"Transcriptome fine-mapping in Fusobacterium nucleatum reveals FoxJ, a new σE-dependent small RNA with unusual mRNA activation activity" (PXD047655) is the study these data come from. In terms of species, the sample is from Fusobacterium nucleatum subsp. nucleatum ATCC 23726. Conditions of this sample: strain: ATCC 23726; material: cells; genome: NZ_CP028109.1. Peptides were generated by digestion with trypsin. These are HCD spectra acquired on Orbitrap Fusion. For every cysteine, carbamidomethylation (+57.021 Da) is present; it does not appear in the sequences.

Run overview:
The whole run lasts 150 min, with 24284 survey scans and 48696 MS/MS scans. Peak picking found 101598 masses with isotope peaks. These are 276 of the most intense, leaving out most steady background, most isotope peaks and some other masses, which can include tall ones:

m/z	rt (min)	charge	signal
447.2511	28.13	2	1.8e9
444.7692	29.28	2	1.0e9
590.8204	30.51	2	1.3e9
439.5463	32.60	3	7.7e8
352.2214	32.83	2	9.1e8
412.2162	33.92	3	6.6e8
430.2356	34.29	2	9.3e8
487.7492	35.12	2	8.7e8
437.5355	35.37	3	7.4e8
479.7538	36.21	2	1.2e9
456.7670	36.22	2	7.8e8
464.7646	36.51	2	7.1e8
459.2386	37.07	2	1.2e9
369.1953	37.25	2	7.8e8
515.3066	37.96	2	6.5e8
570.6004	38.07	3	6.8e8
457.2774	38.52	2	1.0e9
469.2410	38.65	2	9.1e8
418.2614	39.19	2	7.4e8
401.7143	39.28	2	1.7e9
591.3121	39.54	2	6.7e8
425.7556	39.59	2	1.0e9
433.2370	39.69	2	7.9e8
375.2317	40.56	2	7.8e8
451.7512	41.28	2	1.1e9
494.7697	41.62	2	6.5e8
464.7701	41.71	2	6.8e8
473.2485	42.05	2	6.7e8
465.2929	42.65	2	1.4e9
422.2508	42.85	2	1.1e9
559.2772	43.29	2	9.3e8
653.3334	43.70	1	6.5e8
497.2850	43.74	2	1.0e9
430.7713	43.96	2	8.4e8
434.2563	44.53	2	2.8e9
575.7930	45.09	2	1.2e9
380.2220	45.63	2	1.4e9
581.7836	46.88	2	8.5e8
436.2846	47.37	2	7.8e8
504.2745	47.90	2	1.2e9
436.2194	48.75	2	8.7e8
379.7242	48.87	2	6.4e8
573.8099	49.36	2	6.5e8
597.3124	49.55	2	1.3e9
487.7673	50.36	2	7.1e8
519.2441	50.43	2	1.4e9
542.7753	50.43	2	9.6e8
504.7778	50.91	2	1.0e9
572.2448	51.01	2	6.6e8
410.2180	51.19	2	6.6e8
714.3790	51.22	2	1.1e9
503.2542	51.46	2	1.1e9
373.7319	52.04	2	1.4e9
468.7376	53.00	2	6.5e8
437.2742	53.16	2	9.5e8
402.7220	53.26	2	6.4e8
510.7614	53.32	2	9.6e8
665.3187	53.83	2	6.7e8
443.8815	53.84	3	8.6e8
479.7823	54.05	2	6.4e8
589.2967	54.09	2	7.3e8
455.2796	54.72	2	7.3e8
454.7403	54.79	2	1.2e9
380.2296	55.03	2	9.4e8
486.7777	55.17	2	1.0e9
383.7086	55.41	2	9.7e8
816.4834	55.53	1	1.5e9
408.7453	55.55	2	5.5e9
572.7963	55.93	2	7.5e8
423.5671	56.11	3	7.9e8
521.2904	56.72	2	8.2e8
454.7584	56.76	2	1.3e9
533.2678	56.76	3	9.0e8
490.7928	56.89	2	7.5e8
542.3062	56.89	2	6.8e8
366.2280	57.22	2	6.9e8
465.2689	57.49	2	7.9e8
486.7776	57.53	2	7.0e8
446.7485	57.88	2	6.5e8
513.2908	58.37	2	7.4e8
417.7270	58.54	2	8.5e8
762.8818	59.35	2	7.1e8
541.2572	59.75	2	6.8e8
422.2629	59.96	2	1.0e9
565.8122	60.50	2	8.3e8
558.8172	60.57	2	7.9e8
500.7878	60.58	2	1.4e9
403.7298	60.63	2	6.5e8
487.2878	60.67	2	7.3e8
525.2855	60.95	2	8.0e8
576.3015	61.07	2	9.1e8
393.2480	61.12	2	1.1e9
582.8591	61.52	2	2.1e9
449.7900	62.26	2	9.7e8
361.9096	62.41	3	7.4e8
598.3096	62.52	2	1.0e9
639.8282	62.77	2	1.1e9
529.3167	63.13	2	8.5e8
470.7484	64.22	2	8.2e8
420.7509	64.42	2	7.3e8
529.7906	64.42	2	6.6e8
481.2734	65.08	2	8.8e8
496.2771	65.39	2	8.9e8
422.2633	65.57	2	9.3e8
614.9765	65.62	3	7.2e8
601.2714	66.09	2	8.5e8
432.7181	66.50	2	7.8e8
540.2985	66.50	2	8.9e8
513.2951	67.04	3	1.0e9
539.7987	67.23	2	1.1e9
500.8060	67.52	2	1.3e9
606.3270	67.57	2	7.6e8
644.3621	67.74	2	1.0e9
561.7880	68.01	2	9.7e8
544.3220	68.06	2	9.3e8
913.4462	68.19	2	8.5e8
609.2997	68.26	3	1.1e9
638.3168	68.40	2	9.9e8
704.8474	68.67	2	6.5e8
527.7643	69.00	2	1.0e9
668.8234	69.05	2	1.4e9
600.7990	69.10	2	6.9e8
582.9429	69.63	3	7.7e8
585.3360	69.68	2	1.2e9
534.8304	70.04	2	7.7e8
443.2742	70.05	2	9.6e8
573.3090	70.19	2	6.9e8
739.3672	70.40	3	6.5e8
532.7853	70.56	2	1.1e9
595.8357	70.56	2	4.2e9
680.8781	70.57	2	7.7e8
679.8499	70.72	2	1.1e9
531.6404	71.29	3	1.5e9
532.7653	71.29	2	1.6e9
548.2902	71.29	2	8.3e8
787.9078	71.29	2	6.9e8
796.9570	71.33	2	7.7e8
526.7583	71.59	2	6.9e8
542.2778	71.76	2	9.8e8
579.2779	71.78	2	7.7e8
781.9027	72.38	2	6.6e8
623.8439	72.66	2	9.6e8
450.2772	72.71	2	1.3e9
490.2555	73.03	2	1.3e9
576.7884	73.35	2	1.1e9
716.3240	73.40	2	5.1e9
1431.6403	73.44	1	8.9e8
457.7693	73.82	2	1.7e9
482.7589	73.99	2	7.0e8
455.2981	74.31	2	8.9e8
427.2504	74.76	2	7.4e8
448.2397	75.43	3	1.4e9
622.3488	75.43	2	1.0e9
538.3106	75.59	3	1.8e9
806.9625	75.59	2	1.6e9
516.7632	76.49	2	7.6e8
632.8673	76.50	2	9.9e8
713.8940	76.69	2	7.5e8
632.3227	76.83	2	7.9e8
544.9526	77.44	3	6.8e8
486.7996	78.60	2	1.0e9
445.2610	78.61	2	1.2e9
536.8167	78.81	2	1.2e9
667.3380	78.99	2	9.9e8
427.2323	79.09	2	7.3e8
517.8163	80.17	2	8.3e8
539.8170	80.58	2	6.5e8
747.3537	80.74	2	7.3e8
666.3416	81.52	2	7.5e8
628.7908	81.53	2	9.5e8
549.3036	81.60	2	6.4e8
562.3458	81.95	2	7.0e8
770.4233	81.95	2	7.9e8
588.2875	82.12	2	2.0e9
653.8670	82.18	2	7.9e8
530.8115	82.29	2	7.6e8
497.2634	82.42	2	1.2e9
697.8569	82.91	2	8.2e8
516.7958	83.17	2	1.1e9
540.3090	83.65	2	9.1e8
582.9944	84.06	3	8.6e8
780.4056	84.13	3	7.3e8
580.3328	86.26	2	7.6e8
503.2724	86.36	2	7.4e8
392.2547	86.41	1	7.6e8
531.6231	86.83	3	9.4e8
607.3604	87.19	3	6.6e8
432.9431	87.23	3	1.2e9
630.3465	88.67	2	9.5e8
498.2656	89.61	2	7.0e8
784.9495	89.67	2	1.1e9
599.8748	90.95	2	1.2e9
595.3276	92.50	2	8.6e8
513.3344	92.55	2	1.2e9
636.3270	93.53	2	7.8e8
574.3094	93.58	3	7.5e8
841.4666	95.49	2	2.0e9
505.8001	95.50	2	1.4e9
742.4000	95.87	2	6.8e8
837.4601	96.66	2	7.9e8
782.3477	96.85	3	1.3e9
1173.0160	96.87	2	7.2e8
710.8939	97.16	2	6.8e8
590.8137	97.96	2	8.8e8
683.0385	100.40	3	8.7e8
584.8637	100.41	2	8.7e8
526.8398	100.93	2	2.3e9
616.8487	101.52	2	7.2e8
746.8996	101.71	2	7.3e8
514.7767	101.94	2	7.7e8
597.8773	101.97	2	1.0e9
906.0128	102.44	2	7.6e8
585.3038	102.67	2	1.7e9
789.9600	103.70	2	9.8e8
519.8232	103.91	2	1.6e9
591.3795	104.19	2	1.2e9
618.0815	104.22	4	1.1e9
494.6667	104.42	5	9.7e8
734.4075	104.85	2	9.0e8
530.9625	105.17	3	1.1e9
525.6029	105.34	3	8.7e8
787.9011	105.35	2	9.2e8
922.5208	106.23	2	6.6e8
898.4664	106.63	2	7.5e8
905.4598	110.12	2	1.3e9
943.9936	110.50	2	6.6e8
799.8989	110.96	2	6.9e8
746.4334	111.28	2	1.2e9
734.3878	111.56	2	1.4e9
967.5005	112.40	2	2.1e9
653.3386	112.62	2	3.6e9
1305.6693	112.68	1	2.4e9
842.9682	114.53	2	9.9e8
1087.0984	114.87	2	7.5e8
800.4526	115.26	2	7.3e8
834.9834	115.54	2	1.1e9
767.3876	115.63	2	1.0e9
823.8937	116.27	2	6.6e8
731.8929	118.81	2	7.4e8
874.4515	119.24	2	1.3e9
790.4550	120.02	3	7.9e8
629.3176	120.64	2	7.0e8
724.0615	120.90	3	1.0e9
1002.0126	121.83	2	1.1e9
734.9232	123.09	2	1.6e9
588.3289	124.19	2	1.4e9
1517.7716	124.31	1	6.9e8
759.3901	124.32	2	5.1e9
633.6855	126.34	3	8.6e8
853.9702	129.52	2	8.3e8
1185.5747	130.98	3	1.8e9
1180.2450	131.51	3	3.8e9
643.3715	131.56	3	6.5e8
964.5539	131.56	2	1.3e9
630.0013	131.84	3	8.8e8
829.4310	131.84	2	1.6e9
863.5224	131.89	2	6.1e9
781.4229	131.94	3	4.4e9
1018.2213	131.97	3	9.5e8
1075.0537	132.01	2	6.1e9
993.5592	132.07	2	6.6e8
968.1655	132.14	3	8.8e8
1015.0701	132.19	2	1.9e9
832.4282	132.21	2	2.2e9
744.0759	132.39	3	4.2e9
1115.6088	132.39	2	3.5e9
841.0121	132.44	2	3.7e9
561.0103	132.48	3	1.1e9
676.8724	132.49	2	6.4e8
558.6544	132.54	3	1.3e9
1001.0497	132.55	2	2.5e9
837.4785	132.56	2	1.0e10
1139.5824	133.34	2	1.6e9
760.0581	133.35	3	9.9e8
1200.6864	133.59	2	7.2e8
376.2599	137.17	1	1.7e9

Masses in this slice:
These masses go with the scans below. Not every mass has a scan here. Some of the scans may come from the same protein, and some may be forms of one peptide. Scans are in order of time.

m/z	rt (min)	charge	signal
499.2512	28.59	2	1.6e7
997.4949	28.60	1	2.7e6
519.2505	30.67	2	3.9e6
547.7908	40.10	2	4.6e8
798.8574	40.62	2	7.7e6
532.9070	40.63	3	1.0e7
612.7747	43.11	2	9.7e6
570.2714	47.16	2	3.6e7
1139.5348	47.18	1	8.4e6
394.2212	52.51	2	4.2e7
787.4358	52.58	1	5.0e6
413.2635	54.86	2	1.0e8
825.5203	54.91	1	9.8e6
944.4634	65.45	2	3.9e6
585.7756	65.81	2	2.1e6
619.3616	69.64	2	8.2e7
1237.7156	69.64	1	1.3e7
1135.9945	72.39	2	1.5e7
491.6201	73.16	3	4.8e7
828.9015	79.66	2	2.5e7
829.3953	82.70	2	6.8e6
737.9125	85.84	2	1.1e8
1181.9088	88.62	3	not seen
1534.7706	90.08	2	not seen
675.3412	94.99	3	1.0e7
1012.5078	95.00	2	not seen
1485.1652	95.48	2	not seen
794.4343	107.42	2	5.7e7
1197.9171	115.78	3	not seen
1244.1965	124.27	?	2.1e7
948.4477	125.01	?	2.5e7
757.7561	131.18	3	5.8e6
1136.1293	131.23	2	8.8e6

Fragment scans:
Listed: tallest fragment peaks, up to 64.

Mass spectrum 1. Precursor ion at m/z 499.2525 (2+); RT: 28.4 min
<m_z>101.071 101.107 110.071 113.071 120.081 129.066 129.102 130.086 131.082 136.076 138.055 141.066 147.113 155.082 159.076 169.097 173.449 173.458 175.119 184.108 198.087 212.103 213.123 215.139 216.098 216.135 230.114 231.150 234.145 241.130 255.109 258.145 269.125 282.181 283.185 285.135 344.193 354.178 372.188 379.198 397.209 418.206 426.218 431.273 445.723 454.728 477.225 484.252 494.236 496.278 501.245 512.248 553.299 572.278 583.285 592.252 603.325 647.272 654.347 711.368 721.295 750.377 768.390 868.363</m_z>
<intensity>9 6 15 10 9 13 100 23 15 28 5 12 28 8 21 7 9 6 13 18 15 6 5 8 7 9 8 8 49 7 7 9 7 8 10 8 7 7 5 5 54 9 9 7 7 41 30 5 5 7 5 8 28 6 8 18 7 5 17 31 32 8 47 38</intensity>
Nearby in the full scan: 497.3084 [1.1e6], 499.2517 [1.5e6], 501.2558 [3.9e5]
Likeliest peptide: AGTGGTGVYSK (prob. 99%)
Source protein: a variant or close relative of Autotransporter domain-containing protein (C7Y58_04335, A0ABM6TPN3)
Peak identities: [(101.071, "a2"), (101.107, "Imm-K"), (129.066, "b2"), (129.102, "y1-H2O"), (130.086, "y1-NH3"), (131.082, "int. GT-CO"), (136.076, "Imm-Y"), (141.066, "int. GT-H2O"), (147.113, "y1"), (159.076, "int. GT"), (198.087, "int. GTG-H2O"), (212.103, "b3-H2O"), (216.098, "int. GTG"), (216.135, "y2-H2O"), (230.114, "b3"), (234.145, "y2"), (258.145, "int. TGV"), (269.125, "b4-H2O"), (379.198, "y3-H2O"), (397.209, "y3"), (426.218, "y9-H2O^2+"), (454.728, "y10-H2O^2+"), (496.278, "y4"), (553.299, "y5"), (583.285, "b8-H2O"), (654.347, "y6"), (711.368, "y7"), (750.377, "y8-H2O"), (768.390, "y8")]

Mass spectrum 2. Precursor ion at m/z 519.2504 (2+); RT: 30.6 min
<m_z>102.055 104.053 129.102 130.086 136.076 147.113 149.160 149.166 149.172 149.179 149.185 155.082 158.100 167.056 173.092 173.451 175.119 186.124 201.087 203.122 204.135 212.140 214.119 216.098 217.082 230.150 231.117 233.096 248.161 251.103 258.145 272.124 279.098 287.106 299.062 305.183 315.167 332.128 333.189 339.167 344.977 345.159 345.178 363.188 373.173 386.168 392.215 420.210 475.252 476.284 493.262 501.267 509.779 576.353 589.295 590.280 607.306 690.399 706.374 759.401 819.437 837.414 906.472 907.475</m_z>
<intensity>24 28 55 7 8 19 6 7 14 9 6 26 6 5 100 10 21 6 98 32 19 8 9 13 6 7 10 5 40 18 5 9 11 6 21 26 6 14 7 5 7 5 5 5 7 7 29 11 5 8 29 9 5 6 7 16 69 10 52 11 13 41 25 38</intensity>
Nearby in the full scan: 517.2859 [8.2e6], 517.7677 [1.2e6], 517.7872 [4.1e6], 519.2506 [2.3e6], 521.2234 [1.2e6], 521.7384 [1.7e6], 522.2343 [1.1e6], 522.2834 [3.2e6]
Likeliest peptide: AEMVNTSTGK (prob. 99%)
Source protein: Autotransporter domain-containing protein (C7Y58_04335, A0ABM6TPN3)
Peak identities: [(102.055, "Imm-E"), (104.053, "Imm-M"), (129.102, "y1-H2O"), (130.086, "y1-NH3"), (147.113, "y1"), (173.092, "a2"), (186.124, "y2-H2O"), (201.087, "b2"), (203.122, "int. MV-CO"), (204.135, "y2"), (214.119, "int. VN"), (216.098, "int. NT"), (231.117, "int. MV"), (305.183, "y3"), (315.167, "int. VNT"), (332.128, "b3"), (345.159, "int. MVN"), (345.178, "y7-NH3^2+"), (392.215, "y4"), (475.252, "y5-H2O"), (493.262, "y5"), (589.295, "y6-H2O"), (590.280, "y6-NH3"), (607.306, "y6"), (706.374, "y7"), (837.414, "y8")]

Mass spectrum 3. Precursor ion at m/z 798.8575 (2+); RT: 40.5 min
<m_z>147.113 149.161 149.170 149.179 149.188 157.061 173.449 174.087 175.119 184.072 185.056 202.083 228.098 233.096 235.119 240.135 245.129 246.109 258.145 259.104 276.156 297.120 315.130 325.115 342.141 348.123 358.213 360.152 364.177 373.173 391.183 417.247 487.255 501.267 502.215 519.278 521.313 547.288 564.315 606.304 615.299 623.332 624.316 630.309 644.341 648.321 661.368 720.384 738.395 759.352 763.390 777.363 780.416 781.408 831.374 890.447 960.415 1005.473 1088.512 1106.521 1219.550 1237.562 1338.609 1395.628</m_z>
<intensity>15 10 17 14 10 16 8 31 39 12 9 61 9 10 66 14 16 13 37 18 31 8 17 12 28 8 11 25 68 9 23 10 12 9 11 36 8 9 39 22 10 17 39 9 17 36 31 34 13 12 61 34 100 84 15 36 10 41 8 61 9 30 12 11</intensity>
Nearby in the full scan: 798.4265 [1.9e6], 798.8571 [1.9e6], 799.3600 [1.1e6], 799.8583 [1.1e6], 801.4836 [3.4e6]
Likeliest peptide: NSGTMTDIEEKDEK (prob. 99%)
Source protein: Autotransporter domain-containing protein (C7Y58_04335, A0ABM6TPN3)
Peak identities: [(147.113, "y1"), (174.087, "a2"), (184.072, "b2-H2O"), (185.056, "b2-NH3"), (202.083, "b2"), (228.098, "int. SGT-H2O"), (233.096, "int. TM"), (246.109, "int. SGT"), (258.145, "y2-H2O"), (259.104, "b3"), (276.156, "y2"), (342.141, "b4-H2O"), (348.123, "int. MTD"), (360.152, "b4"), (373.173, "y3-H2O"), (391.183, "y3"), (501.267, "y4-H2O"), (502.215, "int. EEKD"), (519.278, "y4"), (630.309, "y5-H2O"), (648.321, "y5"), (759.352, "y6-H2O"), (777.363, "y6"), (890.447, "y7"), (1005.473, "y8"), (1088.512, "y9-H2O"), (1106.521, "y9"), (1219.550, "y10-H2O"), (1237.562, "y10"), (1338.609, "y11"), (1395.628, "y12")]

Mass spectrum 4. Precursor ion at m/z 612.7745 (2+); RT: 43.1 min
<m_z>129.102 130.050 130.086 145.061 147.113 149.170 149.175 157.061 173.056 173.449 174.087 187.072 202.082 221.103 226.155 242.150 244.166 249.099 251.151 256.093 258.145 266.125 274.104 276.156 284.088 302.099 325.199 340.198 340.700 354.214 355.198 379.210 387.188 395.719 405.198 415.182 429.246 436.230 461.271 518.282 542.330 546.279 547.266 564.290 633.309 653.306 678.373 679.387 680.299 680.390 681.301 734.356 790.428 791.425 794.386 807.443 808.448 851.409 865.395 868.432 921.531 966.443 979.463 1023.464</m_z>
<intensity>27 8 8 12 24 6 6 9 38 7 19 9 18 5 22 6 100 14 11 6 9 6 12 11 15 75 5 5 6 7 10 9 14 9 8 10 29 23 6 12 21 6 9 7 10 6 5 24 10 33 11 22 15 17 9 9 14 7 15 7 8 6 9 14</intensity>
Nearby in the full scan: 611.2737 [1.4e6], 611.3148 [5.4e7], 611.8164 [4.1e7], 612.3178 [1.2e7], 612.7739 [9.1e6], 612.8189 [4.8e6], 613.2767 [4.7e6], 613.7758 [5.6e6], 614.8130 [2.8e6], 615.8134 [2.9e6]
Relative to scan 3, this peptide measures about 372.17 Da lighter. Recurring here: scan 3's b2, y1 and y2. Moved by the same mass: scan 3's y6 to 405.198 (y3 here), y7 to 518.282 (y4 here), y8 to 633.309 (y5 here), y9 to 734.356 (y6 here), y10 to 865.395 (y7 here).
Likeliest peptide: NSGTMTDIEEK (prob. 99%)
Source protein: Autotransporter domain-containing protein (C7Y58_04335, A0ABM6TPN3)
Peak identities: [(129.102, "y1-H2O"), (130.086, "y1-NH3"), (147.113, "y1"), (174.087, "a2"), (202.082, "b2"), (258.145, "y2-H2O"), (276.156, "y2"), (387.188, "y3-H2O"), (405.198, "y3"), (518.282, "y4"), (633.309, "y5"), (734.356, "y6"), (865.395, "y7"), (966.443, "y8"), (1023.464, "y9")]
Likely co-fragmented peptide: DGEIQHLGQPK, charge 2, m/z 611.32; its peaks: b2 173.056, y2 244.166, b3 302.099, b4 415.182, y4 429.246, y5 542.330, y6 679.387, b6 680.299, y7 807.443

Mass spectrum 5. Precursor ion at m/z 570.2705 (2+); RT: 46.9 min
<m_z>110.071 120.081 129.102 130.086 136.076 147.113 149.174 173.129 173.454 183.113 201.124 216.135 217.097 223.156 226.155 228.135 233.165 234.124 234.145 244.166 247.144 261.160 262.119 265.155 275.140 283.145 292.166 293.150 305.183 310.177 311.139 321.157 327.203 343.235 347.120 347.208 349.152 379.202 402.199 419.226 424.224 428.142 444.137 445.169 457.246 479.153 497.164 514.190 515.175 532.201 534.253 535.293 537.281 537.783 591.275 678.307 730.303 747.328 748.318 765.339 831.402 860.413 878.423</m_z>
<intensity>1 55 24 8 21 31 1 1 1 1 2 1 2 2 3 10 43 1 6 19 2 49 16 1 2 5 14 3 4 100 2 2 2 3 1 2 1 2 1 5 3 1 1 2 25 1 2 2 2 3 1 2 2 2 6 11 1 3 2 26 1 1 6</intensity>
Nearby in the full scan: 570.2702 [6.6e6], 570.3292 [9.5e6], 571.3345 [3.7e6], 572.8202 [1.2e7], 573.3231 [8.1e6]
Likeliest peptide: GGFLSSGDNASK (prob. 99%)
Source protein: Autotransporter domain-containing protein (C7Y58_04335, A0ABM6TPN3)
Peak identities: [(120.081, "Imm-F"), (129.102, "y1-H2O"), (130.086, "y1-NH3"), (147.113, "y1"), (216.135, "y2-H2O"), (234.124, "a3"), (234.145, "y2"), (262.119, "b3"), (305.183, "y3"), (347.120, "int. SSGD"), (402.199, "y4-NH3"), (419.226, "y4"), (534.253, "y5"), (591.275, "y6"), (678.307, "y7"), (747.328, "y8-H2O"), (748.318, "y8-NH3"), (765.339, "y8"), (860.413, "y9-H2O"), (878.423, "y9")]

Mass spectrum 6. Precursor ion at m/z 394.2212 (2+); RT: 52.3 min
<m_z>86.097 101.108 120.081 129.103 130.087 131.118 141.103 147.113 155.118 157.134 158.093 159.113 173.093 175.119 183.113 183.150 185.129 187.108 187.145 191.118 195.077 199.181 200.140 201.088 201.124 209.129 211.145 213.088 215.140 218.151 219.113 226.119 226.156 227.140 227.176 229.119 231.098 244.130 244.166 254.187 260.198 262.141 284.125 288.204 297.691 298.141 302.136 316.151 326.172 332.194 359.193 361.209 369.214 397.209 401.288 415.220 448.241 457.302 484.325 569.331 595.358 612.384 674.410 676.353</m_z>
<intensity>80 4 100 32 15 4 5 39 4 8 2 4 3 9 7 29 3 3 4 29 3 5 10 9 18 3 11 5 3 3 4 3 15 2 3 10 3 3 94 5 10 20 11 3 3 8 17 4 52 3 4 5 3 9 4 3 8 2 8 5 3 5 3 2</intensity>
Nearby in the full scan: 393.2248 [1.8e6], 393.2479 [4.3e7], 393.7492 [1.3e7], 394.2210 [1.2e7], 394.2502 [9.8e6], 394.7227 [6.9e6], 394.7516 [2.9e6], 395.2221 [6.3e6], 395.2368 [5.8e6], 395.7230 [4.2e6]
Likeliest peptide: FAPIDPK (prob. 90%)
Source protein: Autotransporter domain-containing protein (C7Y58_04335, A0ABM6TPN3)
Peak identities: [(86.097, "Imm-L/I"), (101.108, "Imm-K"), (120.081, "Imm-F"), (129.103, "y1-H2O"), (130.087, "y1-NH3"), (147.113, "y1"), (183.150, "int. PI-CO"), (191.118, "a2"), (201.124, "int. ID-CO"), (211.145, "int. PI"), (213.088, "int. DP"), (219.113, "b2"), (226.156, "y2-H2O"), (227.140, "y2-NH3"), (229.119, "int. ID"), (244.166, "y2"), (326.172, "int. PID"), (359.193, "y3"), (397.209, "int. APID"), (569.331, "y5")]

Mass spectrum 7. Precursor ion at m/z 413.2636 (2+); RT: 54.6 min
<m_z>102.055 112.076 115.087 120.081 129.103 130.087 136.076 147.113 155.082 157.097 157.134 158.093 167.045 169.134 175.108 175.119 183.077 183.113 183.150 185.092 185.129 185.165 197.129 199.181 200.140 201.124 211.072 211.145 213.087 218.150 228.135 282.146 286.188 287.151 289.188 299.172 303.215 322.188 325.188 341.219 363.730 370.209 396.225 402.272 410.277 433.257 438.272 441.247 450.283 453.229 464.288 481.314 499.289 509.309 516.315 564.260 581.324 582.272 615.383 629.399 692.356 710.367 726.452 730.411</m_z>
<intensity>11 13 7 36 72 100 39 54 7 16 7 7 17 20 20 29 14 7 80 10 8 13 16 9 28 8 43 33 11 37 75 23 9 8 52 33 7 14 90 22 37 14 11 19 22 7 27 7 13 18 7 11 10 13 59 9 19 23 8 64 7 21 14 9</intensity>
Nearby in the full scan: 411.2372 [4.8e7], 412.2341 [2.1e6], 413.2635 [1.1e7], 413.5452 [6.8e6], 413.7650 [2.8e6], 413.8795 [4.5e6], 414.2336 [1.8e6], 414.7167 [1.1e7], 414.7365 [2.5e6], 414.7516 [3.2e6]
Likeliest peptide: VPLNIAAK (prob. 99%)
Source protein: Autotransporter domain-containing protein (C7Y58_04335, A0ABM6TPN3)
Peak identities: [(129.103, "y1-H2O"), (130.087, "y1-NH3"), (147.113, "y1"), (169.134, "a2"), (197.129, "b2"), (200.140, "y2-H2O"), (201.124, "y2-NH3"), (218.150, "y2"), (289.188, "y3"), (299.172, "int. NIA"), (325.188, "int. PLN"), (341.219, "int. LNI"), (363.730, "y7^2+"), (370.209, "int. NIAA"), (402.272, "y4"), (438.272, "int. PLNI"), (499.289, "y5-NH3"), (509.309, "int. PLNIA"), (516.315, "y5"), (629.399, "y6"), (726.452, "y7")]

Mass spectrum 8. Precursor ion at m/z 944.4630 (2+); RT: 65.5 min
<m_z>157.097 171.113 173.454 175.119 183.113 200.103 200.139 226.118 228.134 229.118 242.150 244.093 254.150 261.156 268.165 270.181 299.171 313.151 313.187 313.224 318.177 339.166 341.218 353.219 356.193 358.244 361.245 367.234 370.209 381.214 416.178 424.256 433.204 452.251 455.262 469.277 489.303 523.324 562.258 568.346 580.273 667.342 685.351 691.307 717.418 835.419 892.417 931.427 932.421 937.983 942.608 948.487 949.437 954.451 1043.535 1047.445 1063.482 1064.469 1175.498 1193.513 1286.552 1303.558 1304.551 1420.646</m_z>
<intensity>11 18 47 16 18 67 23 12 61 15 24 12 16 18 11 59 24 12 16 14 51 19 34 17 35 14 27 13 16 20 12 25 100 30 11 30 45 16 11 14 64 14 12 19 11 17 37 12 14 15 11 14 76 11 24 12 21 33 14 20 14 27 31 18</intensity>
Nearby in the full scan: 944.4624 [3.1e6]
Likeliest peptide: VGIAQVQENGPSQFDGNK (prob. 99%)
Source protein: Autotransporter domain-containing protein (C7Y58_04335, A0ABM6TPN3)
Peak identities: [(157.097, "b2"), (171.113, "int. GI"), (200.103, "int. AQ"), (200.139, "int. QV-CO"), (228.134, "int. QV"), (242.150, "int. GIA"), (244.093, "int. EN"), (261.156, "y2"), (270.181, "b3"), (299.171, "int. AQV"), (313.151, "int. PSQ"), (313.187, "int. IAQ"), (313.224, "a4"), (318.177, "y3"), (341.218, "b4"), (356.193, "int. QVQ"), (370.209, "int. GIAQ"), (416.178, "y4-NH3"), (433.204, "y4"), (452.251, "b5-NH3"), (469.277, "b5"), (562.258, "y5-H2O"), (568.346, "b6"), (580.273, "y5"), (691.307, "y6-NH3"), (892.417, "y8"), (931.427, "y9-H2O"), (949.437, "y9"), (1063.482, "y10"), (1175.498, "y11-NH3"), (1303.558, "y12-NH3"), (1304.551, "y12-NH3 13C")]

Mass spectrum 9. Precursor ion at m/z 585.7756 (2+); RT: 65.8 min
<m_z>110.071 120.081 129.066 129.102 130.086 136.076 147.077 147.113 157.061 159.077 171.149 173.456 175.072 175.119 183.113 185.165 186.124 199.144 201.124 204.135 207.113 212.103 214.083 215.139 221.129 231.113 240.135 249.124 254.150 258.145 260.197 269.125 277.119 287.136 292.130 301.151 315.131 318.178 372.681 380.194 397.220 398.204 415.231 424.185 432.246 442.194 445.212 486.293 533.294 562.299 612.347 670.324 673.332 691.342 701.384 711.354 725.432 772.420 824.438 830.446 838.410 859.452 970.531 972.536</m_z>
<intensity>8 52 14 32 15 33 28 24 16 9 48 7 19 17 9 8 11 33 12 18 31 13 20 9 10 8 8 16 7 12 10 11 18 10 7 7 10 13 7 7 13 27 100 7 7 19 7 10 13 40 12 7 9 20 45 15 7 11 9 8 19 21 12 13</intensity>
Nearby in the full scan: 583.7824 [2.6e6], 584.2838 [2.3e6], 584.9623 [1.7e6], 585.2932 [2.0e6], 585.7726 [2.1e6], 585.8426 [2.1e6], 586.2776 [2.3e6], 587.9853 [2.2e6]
Likeliest peptide: SSGTFEFPNGK (prob. 99%)
Source protein: Autotransporter domain-containing protein (C7Y58_04335, A0ABM6TPN3)
Peak identities: [(120.081, "Imm-F"), (129.102, "y1-H2O"), (130.086, "y1-NH3"), (147.077, "a2"), (147.113, "y1"), (157.061, "b2-H2O"), (175.072, "b2"), (186.124, "y2-H2O"), (204.135, "y2"), (214.083, "b3-H2O"), (269.125, "int. PNG"), (301.151, "y3-NH3"), (315.131, "b4-H2O"), (318.178, "y3"), (397.220, "y4-H2O"), (398.204, "y4-NH3"), (415.231, "y4"), (424.185, "int. FEF"), (562.299, "y5"), (673.332, "y6-H2O"), (691.342, "y6"), (838.410, "y7")]
Likely co-fragmented peptide: VVISAPATGDLK, charge 2, m/z 585.84; its peaks: b2 199.144, y2 260.197, y4 432.246, y5 533.294, y7 701.384, y8 772.420, y9 859.452, y10 972.536

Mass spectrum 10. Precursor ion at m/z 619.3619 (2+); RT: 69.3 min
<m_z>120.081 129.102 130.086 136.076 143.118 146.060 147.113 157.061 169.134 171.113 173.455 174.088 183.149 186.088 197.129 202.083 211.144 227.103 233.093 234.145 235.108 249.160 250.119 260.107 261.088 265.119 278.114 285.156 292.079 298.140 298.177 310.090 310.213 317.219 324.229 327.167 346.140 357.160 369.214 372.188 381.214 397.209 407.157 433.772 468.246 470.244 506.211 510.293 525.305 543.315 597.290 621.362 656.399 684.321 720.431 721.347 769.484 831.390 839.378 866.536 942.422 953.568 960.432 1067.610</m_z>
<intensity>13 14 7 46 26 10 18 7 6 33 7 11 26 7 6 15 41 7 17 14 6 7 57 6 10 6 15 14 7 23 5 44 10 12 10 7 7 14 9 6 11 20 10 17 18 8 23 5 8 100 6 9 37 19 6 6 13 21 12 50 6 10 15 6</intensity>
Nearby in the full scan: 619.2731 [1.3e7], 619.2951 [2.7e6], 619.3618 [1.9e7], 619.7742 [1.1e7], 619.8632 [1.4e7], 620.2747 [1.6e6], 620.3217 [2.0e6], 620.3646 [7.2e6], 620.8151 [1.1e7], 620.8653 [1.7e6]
Likeliest peptide: VANSPILPEAVK (prob. 99%)
Source protein: Autotransporter domain-containing protein (C7Y58_04335, A0ABM6TPN3)
Peak identities: [(129.102, "y1-H2O"), (130.086, "y1-NH3"), (143.118, "a2"), (147.113, "y1"), (171.113, "b2"), (285.156, "b3"), (298.140, "int. PEA"), (298.177, "int. SPI"), (317.219, "y3"), (324.229, "int. PIL"), (372.188, "b4"), (397.209, "int. PEAV"), (433.772, "y8^2+"), (525.305, "y5-H2O"), (543.315, "y5"), (621.362, "int. PILPEA"), (656.399, "y6"), (769.484, "y7"), (866.536, "y8"), (953.568, "y9"), (1067.610, "y10")]

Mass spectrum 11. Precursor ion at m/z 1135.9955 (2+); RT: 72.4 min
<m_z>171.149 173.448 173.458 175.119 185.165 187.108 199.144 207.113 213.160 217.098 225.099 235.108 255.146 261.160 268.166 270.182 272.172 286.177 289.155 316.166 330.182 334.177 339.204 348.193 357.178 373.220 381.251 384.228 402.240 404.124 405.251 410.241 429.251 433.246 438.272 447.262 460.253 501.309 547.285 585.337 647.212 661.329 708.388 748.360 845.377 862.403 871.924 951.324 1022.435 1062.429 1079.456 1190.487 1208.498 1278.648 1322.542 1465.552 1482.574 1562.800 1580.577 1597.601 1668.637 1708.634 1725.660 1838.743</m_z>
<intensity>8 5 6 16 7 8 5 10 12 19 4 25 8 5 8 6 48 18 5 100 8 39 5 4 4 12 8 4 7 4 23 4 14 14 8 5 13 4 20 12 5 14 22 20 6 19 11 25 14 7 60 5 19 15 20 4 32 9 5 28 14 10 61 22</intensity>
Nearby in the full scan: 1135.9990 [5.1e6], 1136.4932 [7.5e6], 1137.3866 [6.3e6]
Likeliest peptide: FSVVLGADCNEGCNSNSSTPR (prob. 99%)
Source protein: Autotransporter domain-containing protein (C7Y58_04335, A0ABM6TPN3)
Peak identities: [(171.149, "int. VV-CO"), (175.119, "y1"), (185.165, "int. VL-CO"), (187.108, "int. SV"), (199.144, "int. VV"), (207.113, "a2"), (213.160, "int. VL"), (217.098, "b2-H2O"), (235.108, "b2"), (255.146, "y2-NH3"), (268.166, "int. SVV-H2O"), (270.182, "int. VLG"), (272.172, "y2"), (286.177, "int. SVV"), (316.166, "b3-H2O"), (334.177, "b3"), (357.178, "int. LGAD"), (373.220, "y3"), (404.124, "int. CNE"), (405.251, "a4"), (433.246, "b4"), (460.253, "y4"), (547.285, "y5"), (585.337, "b6-H2O"), (661.329, "y6"), (748.360, "y7"), (845.377, "y8-NH3"), (862.403, "y8"), (1022.435, "y9"), (1062.429, "y10-NH3"), (1079.456, "y10"), (1190.487, "y11-H2O"), (1208.498, "y11"), (1322.542, "y12"), (1465.552, "y13-NH3"), (1482.574, "y13"), (1580.577, "y14-NH3"), (1597.601, "y14"), (1668.637, "y15"), (1708.634, "y16-NH3"), (1725.660, "y16"), (1838.743, "y17")]

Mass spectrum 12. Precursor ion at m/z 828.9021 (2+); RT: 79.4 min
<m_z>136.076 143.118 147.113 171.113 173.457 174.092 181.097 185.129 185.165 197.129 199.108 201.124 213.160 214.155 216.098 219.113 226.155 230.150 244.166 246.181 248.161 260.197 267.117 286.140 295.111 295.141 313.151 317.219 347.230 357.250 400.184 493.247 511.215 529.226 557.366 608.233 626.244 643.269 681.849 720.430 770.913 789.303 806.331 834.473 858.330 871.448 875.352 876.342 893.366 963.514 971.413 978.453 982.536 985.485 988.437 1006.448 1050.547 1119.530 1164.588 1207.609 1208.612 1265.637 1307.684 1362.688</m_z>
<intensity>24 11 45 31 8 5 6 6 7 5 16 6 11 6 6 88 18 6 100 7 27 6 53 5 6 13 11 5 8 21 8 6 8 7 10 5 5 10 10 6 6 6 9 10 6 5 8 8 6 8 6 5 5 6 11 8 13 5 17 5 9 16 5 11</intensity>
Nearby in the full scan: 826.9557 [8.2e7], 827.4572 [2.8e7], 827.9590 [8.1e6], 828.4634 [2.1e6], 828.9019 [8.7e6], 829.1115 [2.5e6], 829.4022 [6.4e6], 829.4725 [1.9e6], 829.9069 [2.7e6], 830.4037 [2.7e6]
Likeliest peptide: YMPTNSENYSLLPK (prob. 99%)
Source protein: Autotransporter domain-containing protein (C7Y58_04335, A0ABM6TPN3)
Peak identities: [(136.076, "Imm-Y"), (147.113, "y1"), (171.113, "int. PT-CO"), (181.097, "int. PT-H2O"), (199.108, "int. PT"), (201.124, "int. SL"), (216.098, "int. TN"), (226.155, "y2-H2O"), (244.166, "y2"), (267.117, "a2"), (295.111, "b2"), (295.141, "int. PTN-H2O"), (313.151, "int. PTN"), (357.250, "y3"), (400.184, "int. PTNS"), (529.226, "int. PTNSE"), (557.366, "y5"), (643.269, "int. PTNSEN"), (681.849, "y12^2+"), (720.430, "y6"), (834.473, "y7"), (963.514, "y8"), (1050.547, "y9"), (1164.588, "y10"), (1265.637, "y11"), (1362.688, "y12")]

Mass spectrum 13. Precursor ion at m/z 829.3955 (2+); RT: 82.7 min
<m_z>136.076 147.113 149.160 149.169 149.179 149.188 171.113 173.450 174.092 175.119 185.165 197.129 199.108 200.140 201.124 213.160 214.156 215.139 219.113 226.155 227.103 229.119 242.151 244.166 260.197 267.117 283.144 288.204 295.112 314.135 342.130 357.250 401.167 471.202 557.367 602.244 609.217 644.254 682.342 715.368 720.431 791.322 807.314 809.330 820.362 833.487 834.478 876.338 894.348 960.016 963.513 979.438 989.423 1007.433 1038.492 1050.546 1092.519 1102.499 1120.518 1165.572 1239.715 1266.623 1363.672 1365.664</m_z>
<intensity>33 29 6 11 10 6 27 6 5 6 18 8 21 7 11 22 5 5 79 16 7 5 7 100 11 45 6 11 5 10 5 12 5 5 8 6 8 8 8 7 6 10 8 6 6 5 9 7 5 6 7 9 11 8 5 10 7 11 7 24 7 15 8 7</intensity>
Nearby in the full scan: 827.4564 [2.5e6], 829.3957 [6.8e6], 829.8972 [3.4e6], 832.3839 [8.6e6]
Relative to scan 12, the neutral mass is about 0.99 Da heavier. Shared peaks include scan 12's y1, y2, y3, y5, y6, y7, y8 and y9. Shifted by that mass, divided by the ion's charge: that scan's y10 to 1165.572, y11 to 1266.623, y12 to 1363.672, y12^2+ to 682.342.
Likeliest peptide: YMPTN(+0.98)SENYSLLPK (prob. 99%)
Source protein: Autotransporter domain-containing protein (C7Y58_04335, A0ABM6TPN3)
Peak identities: [(136.076, "Imm-Y"), (147.113, "y1"), (226.155, "y2-H2O"), (244.166, "y2"), (267.117, "a2"), (295.112, "b2"), (314.135, "int. PTN(+0.98)"), (357.250, "y3"), (401.167, "int. PTN(+0.98)S"), (557.367, "y5"), (644.254, "int. PTN(+0.98)SEN"), (682.342, "y12^2+"), (720.431, "y6"), (834.478, "y7"), (963.513, "y8"), (1050.546, "y9"), (1165.572, "y10"), (1266.623, "y11"), (1363.672, "y12")]

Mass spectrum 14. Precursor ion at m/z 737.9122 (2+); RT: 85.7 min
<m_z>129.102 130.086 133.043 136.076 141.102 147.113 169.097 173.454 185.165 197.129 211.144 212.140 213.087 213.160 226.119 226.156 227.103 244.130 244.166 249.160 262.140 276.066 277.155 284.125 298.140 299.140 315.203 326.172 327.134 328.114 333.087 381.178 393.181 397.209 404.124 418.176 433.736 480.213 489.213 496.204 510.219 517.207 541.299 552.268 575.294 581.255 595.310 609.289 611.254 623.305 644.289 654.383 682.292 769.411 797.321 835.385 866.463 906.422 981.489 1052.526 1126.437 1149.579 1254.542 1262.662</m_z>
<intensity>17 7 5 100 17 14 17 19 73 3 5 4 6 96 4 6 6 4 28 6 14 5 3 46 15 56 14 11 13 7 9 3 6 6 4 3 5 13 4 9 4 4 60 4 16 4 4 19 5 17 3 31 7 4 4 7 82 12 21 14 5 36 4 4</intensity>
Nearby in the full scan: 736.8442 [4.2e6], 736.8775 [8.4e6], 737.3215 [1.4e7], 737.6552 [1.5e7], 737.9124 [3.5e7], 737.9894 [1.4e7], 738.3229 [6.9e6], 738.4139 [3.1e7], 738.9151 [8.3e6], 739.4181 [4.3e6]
Likeliest peptide: IVIPADPDLPEAPK (prob. 99%)
Source protein: Autotransporter domain-containing protein (C7Y58_04335, A0ABM6TPN3)
Peak identities: [(129.102, "y1-H2O"), (130.086, "y1-NH3"), (141.102, "int. PA-CO"), (147.113, "y1"), (169.097, "int. PA"), (185.165, "a2"), (211.144, "int. IP"), (213.087, "int. DP"), (213.160, "b2"), (226.156, "y2-H2O"), (227.103, "int. PE"), (244.166, "y2"), (284.125, "int. PAD"), (298.140, "int. PEA"), (315.203, "y3"), (326.172, "int. PDL"), (328.114, "int. DPD"), (381.178, "int. PADP"), (397.209, "int. IPAD"), (433.736, "y8^2+"), (496.204, "int. PADPD"), (541.299, "y5"), (552.268, "int. PDLPE"), (575.294, "y11^2+"), (609.289, "int. PADPDL"), (623.305, "int. PDLPEA"), (654.383, "y6"), (769.411, "y7"), (866.463, "y8"), (981.489, "y9"), (1052.526, "y10"), (1149.579, "y11"), (1262.662, "y12")]
Likely co-fragmented peptide: YYLACDGIKDDVDAMSMDK, charge 3, m/z 737.32; its peaks: y2 262.140, b2 327.134, y3 393.181, y4 480.213, y5 611.254, y6 682.292, y7 797.321, y10 1126.437, y11 1254.542

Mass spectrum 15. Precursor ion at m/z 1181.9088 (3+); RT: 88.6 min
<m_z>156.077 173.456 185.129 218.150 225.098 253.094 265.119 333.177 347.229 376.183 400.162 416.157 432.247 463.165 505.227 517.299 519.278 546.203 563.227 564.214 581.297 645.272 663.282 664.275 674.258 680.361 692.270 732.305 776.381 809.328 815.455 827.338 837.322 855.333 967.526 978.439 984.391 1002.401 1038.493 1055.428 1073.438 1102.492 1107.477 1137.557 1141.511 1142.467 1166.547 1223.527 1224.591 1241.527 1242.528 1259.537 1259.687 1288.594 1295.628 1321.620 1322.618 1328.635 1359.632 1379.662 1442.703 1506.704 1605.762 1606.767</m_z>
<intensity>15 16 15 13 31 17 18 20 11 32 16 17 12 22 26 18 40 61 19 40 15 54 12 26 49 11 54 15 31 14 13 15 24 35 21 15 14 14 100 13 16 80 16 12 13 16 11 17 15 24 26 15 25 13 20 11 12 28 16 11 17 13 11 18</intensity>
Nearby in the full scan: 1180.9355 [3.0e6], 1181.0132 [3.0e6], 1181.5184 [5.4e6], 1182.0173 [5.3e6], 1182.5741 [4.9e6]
Likeliest peptide: LASSTNVNTPNIGMYTDK(+14.02)STITLESDGTIEGGDK (prob. 30%) / LASSTNVNTPNIGMYTD(+14.02)KSTITLESDGTIEGGDK (prob. 5%) / none of these (prob. 65%)
Too few site-determining ions to place the modification firmly.
Source protein: a variant or close relative of Autotransporter domain-containing protein (C7Y58_04335, A0ABM6TPN3), if the peptide is right
Peak identities for the first candidate: [(185.129, "b2"), (376.183, "y4"), (505.227, "y5"), (776.381, "y8"), (978.439, "y10"), (1107.477, "y11"), (1166.547, "y22^2+"), (1321.620, "y13"), (1322.618, "y13 13C"), (1328.635, "y25^2+"), (1605.762, "y16-NH3"), (1606.767, "y16-NH3 13C")]

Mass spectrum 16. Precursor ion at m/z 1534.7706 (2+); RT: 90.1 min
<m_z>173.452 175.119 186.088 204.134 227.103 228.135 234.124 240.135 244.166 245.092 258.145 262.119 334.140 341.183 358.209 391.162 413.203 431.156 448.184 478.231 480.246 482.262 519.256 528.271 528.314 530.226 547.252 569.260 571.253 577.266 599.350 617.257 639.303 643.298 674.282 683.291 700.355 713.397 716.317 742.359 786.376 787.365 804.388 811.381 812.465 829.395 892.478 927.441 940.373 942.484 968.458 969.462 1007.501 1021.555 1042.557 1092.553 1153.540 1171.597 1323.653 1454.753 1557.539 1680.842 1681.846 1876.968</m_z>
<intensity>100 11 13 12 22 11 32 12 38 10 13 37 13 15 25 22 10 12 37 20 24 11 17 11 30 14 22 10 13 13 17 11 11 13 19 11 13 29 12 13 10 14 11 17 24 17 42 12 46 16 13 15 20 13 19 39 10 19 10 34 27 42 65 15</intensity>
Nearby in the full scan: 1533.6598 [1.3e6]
Likeliest peptide: ANLN(+0.98)GYGIASTQPVPEPSVETEVNAGINPK as its M+1 isotope (prob. 85%) / none of these (prob. 15%)
Source protein: Autotransporter domain-containing protein (C7Y58_04335, A0ABM6TPN3)
Peak identities: [(186.088, "b2"), (244.166, "y2"), (341.183, "y3-NH3"), (358.209, "y3"), (413.203, "int. EPSV"), (528.314, "y5"), (599.350, "y6"), (617.257, "b6-NH3"), (639.303, "int. PEPSVE"), (643.298, "int. PSVETE"), (674.282, "b7-NH3"), (713.397, "y7"), (786.376, "b8-H2O"), (787.365, "b8-NH3"), (804.388, "b8"), (812.465, "y8"), (1042.557, "y10"), (1171.597, "y11"), (1454.753, "y14"), (1680.842, "y16"), (1681.846, "y16 13C"), (1876.968, "y18")]

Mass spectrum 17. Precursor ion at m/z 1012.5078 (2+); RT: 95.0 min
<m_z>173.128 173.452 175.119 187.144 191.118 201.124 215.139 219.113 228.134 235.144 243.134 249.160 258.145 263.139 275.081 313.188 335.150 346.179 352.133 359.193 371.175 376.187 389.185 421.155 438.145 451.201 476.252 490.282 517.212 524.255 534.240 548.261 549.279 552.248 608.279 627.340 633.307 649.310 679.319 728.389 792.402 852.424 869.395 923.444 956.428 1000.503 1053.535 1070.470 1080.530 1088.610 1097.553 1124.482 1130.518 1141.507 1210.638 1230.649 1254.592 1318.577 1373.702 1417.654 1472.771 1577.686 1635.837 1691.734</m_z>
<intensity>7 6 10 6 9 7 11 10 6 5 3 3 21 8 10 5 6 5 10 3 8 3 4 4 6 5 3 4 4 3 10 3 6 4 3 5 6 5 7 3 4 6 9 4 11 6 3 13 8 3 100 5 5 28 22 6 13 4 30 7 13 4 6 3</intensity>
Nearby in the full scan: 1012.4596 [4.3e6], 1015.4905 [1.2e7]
Likeliest peptide: SIGMYVYLPGNTTHAIMR (prob. 99%)
Source protein: Autotransporter domain-containing protein (C7Y58_04335, A0ABM6TPN3)
Peak identities: [(173.128, "a2"), (175.119, "y1"), (201.124, "b2"), (235.144, "int. YV-CO"), (258.145, "b3"), (263.139, "int. YV"), (352.133, "int. GMY"), (371.175, "b4-H2O"), (389.185, "b4"), (451.201, "int. GMYV"), (490.282, "y4"), (524.255, "a5"), (534.240, "b5-H2O"), (549.279, "y10^2+"), (552.248, "b5"), (608.279, "int. PGNTTH"), (627.340, "y5"), (633.307, "b6-H2O"), (728.389, "y6"), (1000.503, "y9"), (1080.530, "y10-NH3"), (1097.553, "y10"), (1210.638, "y11"), (1373.702, "y12"), (1472.771, "y13"), (1635.837, "y14")]

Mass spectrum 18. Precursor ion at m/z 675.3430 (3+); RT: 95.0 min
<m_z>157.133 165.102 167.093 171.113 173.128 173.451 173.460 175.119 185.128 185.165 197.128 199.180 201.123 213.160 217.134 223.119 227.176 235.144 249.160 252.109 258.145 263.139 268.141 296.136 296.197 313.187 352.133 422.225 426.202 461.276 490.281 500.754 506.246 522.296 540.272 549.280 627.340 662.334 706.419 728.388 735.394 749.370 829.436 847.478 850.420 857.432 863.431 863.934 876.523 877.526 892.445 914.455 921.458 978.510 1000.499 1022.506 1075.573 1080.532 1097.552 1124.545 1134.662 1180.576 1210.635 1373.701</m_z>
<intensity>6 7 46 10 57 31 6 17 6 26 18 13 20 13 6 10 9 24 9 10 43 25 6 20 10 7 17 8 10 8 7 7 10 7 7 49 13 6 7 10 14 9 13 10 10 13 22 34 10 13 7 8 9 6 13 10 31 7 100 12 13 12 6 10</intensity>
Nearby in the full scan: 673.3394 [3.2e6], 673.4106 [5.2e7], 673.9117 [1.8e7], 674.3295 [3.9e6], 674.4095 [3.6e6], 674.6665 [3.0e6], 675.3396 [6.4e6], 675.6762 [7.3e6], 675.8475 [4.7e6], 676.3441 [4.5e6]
Same neutral mass as scan 17, in a different charge state and at about the same time. Recurring here: that scan's y4, y5, y6, y9, y10, y10^2+, y11 and y12.
Likeliest peptide: SIGMYVYLPGNTTHAIMR (prob. 99%)
Source protein: Autotransporter domain-containing protein (C7Y58_04335, A0ABM6TPN3)
Peak identities: [(173.128, "a2"), (175.119, "y1"), (201.123, "b2"), (258.145, "b3"), (352.133, "int. GMY"), (426.202, "int. YVY"), (490.281, "y4"), (500.754, "y9^2+"), (540.272, "y10-H2O^2+"), (549.280, "y10^2+"), (627.340, "y5"), (728.388, "y6"), (829.436, "y7"), (1000.499, "y9"), (1080.532, "y10-NH3"), (1097.552, "y10"), (1210.635, "y11"), (1373.701, "y12")]

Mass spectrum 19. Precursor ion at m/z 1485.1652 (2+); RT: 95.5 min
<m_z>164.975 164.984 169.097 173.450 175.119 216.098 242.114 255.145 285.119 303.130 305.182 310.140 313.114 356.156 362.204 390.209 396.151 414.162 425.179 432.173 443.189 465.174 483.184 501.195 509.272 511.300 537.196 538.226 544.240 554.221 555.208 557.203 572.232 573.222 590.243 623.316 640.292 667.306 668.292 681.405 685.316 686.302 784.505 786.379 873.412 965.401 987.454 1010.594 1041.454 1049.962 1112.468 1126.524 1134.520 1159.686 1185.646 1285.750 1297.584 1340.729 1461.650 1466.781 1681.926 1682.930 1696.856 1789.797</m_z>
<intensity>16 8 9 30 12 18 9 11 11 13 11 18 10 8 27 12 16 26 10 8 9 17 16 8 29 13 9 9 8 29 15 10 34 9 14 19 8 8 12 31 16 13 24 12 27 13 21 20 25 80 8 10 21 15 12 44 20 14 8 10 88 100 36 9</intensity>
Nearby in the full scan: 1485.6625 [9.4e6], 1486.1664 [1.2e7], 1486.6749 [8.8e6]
Likeliest peptide: ESNTSALPAPPDGGNTYYFNSYNFGGTK (prob. 90%)
Source protein: Autotransporter domain-containing protein (C7Y58_04335, A0ABM6TPN3)
Peak identities: [(216.098, "int. GGT"), (303.130, "a3"), (305.182, "y3"), (310.140, "int. PPD"), (313.114, "b3-H2O"), (362.204, "y4"), (414.162, "b4-H2O"), (425.179, "int. YFN"), (432.173, "b4"), (501.195, "b5-H2O"), (509.272, "y5"), (538.226, "int. PPDGGN"), (572.232, "b6-H2O"), (590.243, "b6"), (623.316, "y6"), (685.316, "b7-H2O"), (686.302, "b7-NH3"), (786.379, "y7"), (873.412, "y8"), (987.454, "y9"), (1041.454, "y19-NH3^2+"), (1049.962, "y19^2+"), (1134.520, "y10"), (1297.584, "y11"), (1789.797, "y16")]

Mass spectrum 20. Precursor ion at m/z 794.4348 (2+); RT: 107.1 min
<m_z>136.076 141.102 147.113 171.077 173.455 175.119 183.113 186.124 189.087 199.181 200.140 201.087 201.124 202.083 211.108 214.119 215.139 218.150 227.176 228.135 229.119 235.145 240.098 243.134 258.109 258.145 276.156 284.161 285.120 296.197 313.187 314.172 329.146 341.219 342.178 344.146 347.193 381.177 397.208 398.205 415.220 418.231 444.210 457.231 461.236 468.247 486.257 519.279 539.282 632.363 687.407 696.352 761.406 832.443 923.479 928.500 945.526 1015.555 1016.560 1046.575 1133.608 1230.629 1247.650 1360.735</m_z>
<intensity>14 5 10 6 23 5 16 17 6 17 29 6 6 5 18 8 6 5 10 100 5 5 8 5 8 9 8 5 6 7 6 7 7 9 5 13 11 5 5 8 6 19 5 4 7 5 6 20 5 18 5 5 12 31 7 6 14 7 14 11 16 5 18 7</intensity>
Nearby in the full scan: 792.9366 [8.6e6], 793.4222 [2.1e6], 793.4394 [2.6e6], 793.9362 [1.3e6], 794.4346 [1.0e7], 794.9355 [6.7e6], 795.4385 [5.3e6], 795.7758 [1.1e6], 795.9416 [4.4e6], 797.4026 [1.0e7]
Likeliest peptide: ININSTIAELTAAEK (prob. 99%)
Source protein: Autotransporter domain-containing protein (C7Y58_04335, A0ABM6TPN3)
Peak identities: [(147.113, "y1"), (171.077, "int. ST-H2O"), (189.087, "int. ST"), (200.140, "a2"), (201.087, "int. AE"), (202.083, "int. NS"), (211.108, "b2-NH3"), (215.139, "int. TI"), (228.135, "b2"), (243.134, "int. EL"), (258.145, "y2-H2O"), (276.156, "y2"), (314.172, "int. IAE"), (341.219, "b3"), (342.178, "int. NIN"), (347.193, "y3"), (415.220, "int. TIAE"), (418.231, "y4"), (519.279, "y5"), (632.363, "y6"), (761.406, "y7"), (832.443, "y8"), (928.500, "y9-NH3"), (945.526, "y9"), (1046.575, "y10"), (1133.608, "y11"), (1230.629, "y12-NH3"), (1247.650, "y12"), (1360.735, "y13")]

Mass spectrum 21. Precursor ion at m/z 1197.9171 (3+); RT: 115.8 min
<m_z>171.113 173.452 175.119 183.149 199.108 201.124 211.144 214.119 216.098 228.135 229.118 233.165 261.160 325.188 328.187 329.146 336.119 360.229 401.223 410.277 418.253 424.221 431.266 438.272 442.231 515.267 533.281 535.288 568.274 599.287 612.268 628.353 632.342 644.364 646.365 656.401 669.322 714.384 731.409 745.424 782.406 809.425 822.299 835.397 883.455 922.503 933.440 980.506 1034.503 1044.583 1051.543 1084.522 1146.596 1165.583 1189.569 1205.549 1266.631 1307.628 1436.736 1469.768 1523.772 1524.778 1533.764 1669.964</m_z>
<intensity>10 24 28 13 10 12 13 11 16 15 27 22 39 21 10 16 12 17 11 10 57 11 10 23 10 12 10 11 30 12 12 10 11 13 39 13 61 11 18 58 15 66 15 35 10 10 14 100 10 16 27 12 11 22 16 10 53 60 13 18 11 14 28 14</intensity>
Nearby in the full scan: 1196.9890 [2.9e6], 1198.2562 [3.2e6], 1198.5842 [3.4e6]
Likeliest peptide: LFVASNVGMNLSDTSATSLM(+15.99)SGINNAPTITGSNYK (prob. 85%) / none of these (prob. 15%)
Source protein: a variant or close relative of Autotransporter domain-containing protein (C7Y58_04335, A0ABM6TPN3)
Peak identities: [(233.165, "a2"), (261.160, "b2"), (360.229, "b3"), (424.221, "y3"), (431.266, "b4"), (442.231, "y8^2+"), (568.274, "y5"), (632.342, "b6"), (669.322, "y6"), (714.384, "b7-NH3"), (731.409, "b7"), (782.406, "y7"), (883.455, "y8"), (980.506, "y9"), (1051.543, "y10"), (1146.596, "b11"), (1165.583, "y11")]

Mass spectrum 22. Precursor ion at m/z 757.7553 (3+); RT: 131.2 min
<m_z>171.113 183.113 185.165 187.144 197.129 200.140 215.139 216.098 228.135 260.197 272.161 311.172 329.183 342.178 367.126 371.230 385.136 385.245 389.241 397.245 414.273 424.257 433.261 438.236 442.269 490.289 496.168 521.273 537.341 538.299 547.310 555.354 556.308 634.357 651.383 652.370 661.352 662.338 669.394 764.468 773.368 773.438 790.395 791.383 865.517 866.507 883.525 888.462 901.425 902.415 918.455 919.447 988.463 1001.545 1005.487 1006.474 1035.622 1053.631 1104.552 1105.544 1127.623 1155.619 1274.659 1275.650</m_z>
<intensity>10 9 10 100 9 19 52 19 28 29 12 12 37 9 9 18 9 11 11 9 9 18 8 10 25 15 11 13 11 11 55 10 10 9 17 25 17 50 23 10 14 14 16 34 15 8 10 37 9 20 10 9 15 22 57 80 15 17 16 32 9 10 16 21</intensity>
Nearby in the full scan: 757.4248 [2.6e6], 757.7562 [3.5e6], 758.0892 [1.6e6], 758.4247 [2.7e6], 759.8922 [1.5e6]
Likeliest peptide: TLNLGGILTLGLVSQEN(+0.98)GTELK (prob. 95%)
Source protein: Autotransporter domain-containing protein (C7Y58_04335, A0ABM6TPN3)
Peak identities: [(171.113, "int. LG"), (187.144, "a2"), (197.129, "b2-H2O"), (200.140, "int. LN-CO"), (215.139, "b2"), (216.098, "int. SQ"), (228.135, "int. LN"), (260.197, "y2"), (272.161, "int. TLG"), (311.172, "b3-H2O"), (329.183, "b3"), (342.178, "int. NLGG"), (371.230, "y3-H2O"), (385.245, "int. GILT"), (389.241, "y3"), (414.273, "a4"), (424.257, "b4-H2O"), (442.269, "b4"), (490.289, "y4"), (538.299, "b6-H2O"), (547.310, "y5"), (556.308, "b6"), (651.383, "b7-H2O"), (652.370, "b7-NH3"), (662.338, "y6"), (669.394, "b7"), (764.468, "b8-H2O"), (773.368, "y7-H2O"), (791.383, "y7"), (865.517, "b9-H2O"), (866.507, "b9-NH3"), (883.525, "b9"), (901.425, "y8-H2O"), (902.415, "y8-NH3"), (919.447, "y8"), (988.463, "y9-H2O"), (1006.474, "y9"), (1035.622, "b11-H2O"), (1053.631, "b11"), (1105.544, "y10"), (1275.650, "y12")]

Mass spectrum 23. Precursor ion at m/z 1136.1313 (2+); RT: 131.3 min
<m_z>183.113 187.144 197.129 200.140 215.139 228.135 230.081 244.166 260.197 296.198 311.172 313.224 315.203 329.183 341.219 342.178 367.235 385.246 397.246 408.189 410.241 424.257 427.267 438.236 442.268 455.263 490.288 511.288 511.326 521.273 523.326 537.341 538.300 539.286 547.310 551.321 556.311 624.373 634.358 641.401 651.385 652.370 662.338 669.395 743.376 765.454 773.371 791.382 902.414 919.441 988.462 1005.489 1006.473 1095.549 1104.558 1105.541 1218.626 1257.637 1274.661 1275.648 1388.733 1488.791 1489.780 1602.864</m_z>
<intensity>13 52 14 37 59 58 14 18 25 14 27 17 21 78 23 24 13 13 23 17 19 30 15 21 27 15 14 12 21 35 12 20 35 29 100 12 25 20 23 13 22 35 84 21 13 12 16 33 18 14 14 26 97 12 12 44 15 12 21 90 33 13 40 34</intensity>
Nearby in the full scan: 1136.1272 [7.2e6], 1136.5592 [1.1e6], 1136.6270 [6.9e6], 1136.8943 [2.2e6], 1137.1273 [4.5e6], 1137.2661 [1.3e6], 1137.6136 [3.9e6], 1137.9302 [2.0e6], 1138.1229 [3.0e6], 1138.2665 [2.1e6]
Same neutral mass as scan 22, in a different charge state and at about the same time. Recurring here: scan 22's y4, y5, y6, y7, y8, y9, y10 and y12.
Likeliest peptide: TLNLGGILTLGLVSQEN(+0.98)GTELK (prob. 99%)
Source protein: Autotransporter domain-containing protein (C7Y58_04335, A0ABM6TPN3)
Peak identities: [(187.144, "a2"), (197.129, "b2-H2O"), (200.140, "int. LN-CO"), (215.139, "b2"), (228.135, "int. LN"), (260.197, "y2"), (311.172, "b3-H2O"), (329.183, "b3"), (341.219, "int. LNL"), (342.178, "int. NLGG"), (385.246, "int. GILT"), (424.257, "b4-H2O"), (442.268, "b4"), (490.288, "y4"), (538.300, "b6-H2O"), (539.286, "b6-NH3"), (547.310, "y5"), (556.311, "b6"), (641.401, "a7"), (651.385, "b7-H2O"), (652.370, "b7-NH3"), (662.338, "y6"), (669.395, "b7"), (765.454, "b8-NH3"), (773.371, "y7-H2O"), (791.382, "y7"), (902.414, "y8-NH3"), (919.441, "y8"), (988.462, "y9-H2O"), (1006.473, "y9"), (1105.541, "y10"), (1218.626, "y11"), (1257.637, "y12-H2O"), (1275.648, "y12"), (1388.733, "y13"), (1489.780, "y14"), (1602.864, "y15")]

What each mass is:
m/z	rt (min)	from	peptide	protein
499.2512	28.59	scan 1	AGTGGTGVYSK	a variant or close relative of Autotransporter domain-containing protein (A0ABM6TPN3)
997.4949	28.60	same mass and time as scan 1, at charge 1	AGTGGTGVYSK	a variant or close relative of Autotransporter domain-containing protein (A0ABM6TPN3)
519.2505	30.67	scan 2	AEMVNTSTGK	Autotransporter domain-containing protein (A0ABM6TPN3)
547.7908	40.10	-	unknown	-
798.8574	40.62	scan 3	NSGTMTDIEEKDEK	Autotransporter domain-containing protein (A0ABM6TPN3)
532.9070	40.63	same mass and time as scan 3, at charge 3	NSGTMTDIEEKDEK	Autotransporter domain-containing protein (A0ABM6TPN3)
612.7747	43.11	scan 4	NSGTMTDIEEK	Autotransporter domain-containing protein (A0ABM6TPN3)
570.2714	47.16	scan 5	GGFLSSGDNASK	Autotransporter domain-containing protein (A0ABM6TPN3)
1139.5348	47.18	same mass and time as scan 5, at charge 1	GGFLSSGDNASK	Autotransporter domain-containing protein (A0ABM6TPN3)
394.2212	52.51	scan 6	FAPIDPK	Autotransporter domain-containing protein (A0ABM6TPN3)
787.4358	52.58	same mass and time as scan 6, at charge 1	FAPIDPK	Autotransporter domain-containing protein (A0ABM6TPN3)
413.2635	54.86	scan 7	VPLNIAAK	Autotransporter domain-containing protein (A0ABM6TPN3)
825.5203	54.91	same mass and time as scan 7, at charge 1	VPLNIAAK	Autotransporter domain-containing protein (A0ABM6TPN3)
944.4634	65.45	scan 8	VGIAQVQENGPSQFDGNK	Autotransporter domain-containing protein (A0ABM6TPN3)
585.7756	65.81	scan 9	SSGTFEFPNGK	Autotransporter domain-containing protein (A0ABM6TPN3)
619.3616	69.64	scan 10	VANSPILPEAVK	Autotransporter domain-containing protein (A0ABM6TPN3)
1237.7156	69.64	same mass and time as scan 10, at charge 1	VANSPILPEAVK	Autotransporter domain-containing protein (A0ABM6TPN3)
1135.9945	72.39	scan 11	FSVVLGADCNEGCNSNSSTPR	Autotransporter domain-containing protein (A0ABM6TPN3)
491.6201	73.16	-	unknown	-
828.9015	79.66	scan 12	YMPTNSENYSLLPK	Autotransporter domain-containing protein (A0ABM6TPN3)
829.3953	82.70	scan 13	YMPTN(+0.98)SENYSLLPK	Autotransporter domain-containing protein (A0ABM6TPN3)
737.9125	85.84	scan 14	IVIPADPDLPEAPK	Autotransporter domain-containing protein (A0ABM6TPN3)
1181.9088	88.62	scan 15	LASSTNVNTPNIGMYTDK(+14.02)STITLESDGTIEGGDK (only a guess)	a variant or close relative of Autotransporter domain-containing protein (A0ABM6TPN3), if the peptide is right
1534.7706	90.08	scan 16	ANLN(+0.98)GYGIASTQPVPEPSVETEVNAGINPK as its M+1 isotope	Autotransporter domain-containing protein (A0ABM6TPN3)
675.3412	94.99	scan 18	SIGMYVYLPGNTTHAIMR	Autotransporter domain-containing protein (A0ABM6TPN3)
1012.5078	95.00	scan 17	SIGMYVYLPGNTTHAIMR	Autotransporter domain-containing protein (A0ABM6TPN3)
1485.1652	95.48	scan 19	ESNTSALPAPPDGGNTYYFNSYNFGGTK	Autotransporter domain-containing protein (A0ABM6TPN3)
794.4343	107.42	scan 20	ININSTIAELTAAEK	Autotransporter domain-containing protein (A0ABM6TPN3)
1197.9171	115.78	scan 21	LFVASNVGMNLSDTSATSLM(+15.99)SGINNAPTITGSNYK	a variant or close relative of Autotransporter domain-containing protein (A0ABM6TPN3)
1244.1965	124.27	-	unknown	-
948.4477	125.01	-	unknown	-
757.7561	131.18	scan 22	TLNLGGILTLGLVSQEN(+0.98)GTELK	Autotransporter domain-containing protein (A0ABM6TPN3)
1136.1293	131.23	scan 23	TLNLGGILTLGLVSQEN(+0.98)GTELK	Autotransporter domain-containing protein (A0ABM6TPN3)

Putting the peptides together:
- Scans 1, 2, 3, 4, 5, 6, 7, 8, 9, 10, 11, 12, 13, 14, 16, 17, 18, 19, 20, 21, 22 and 23: 19 peptides of Autotransporter domain-containing protein (C7Y58_04335, A0ABM6TPN3) or of its close relatives. Scan 15 may belong here too.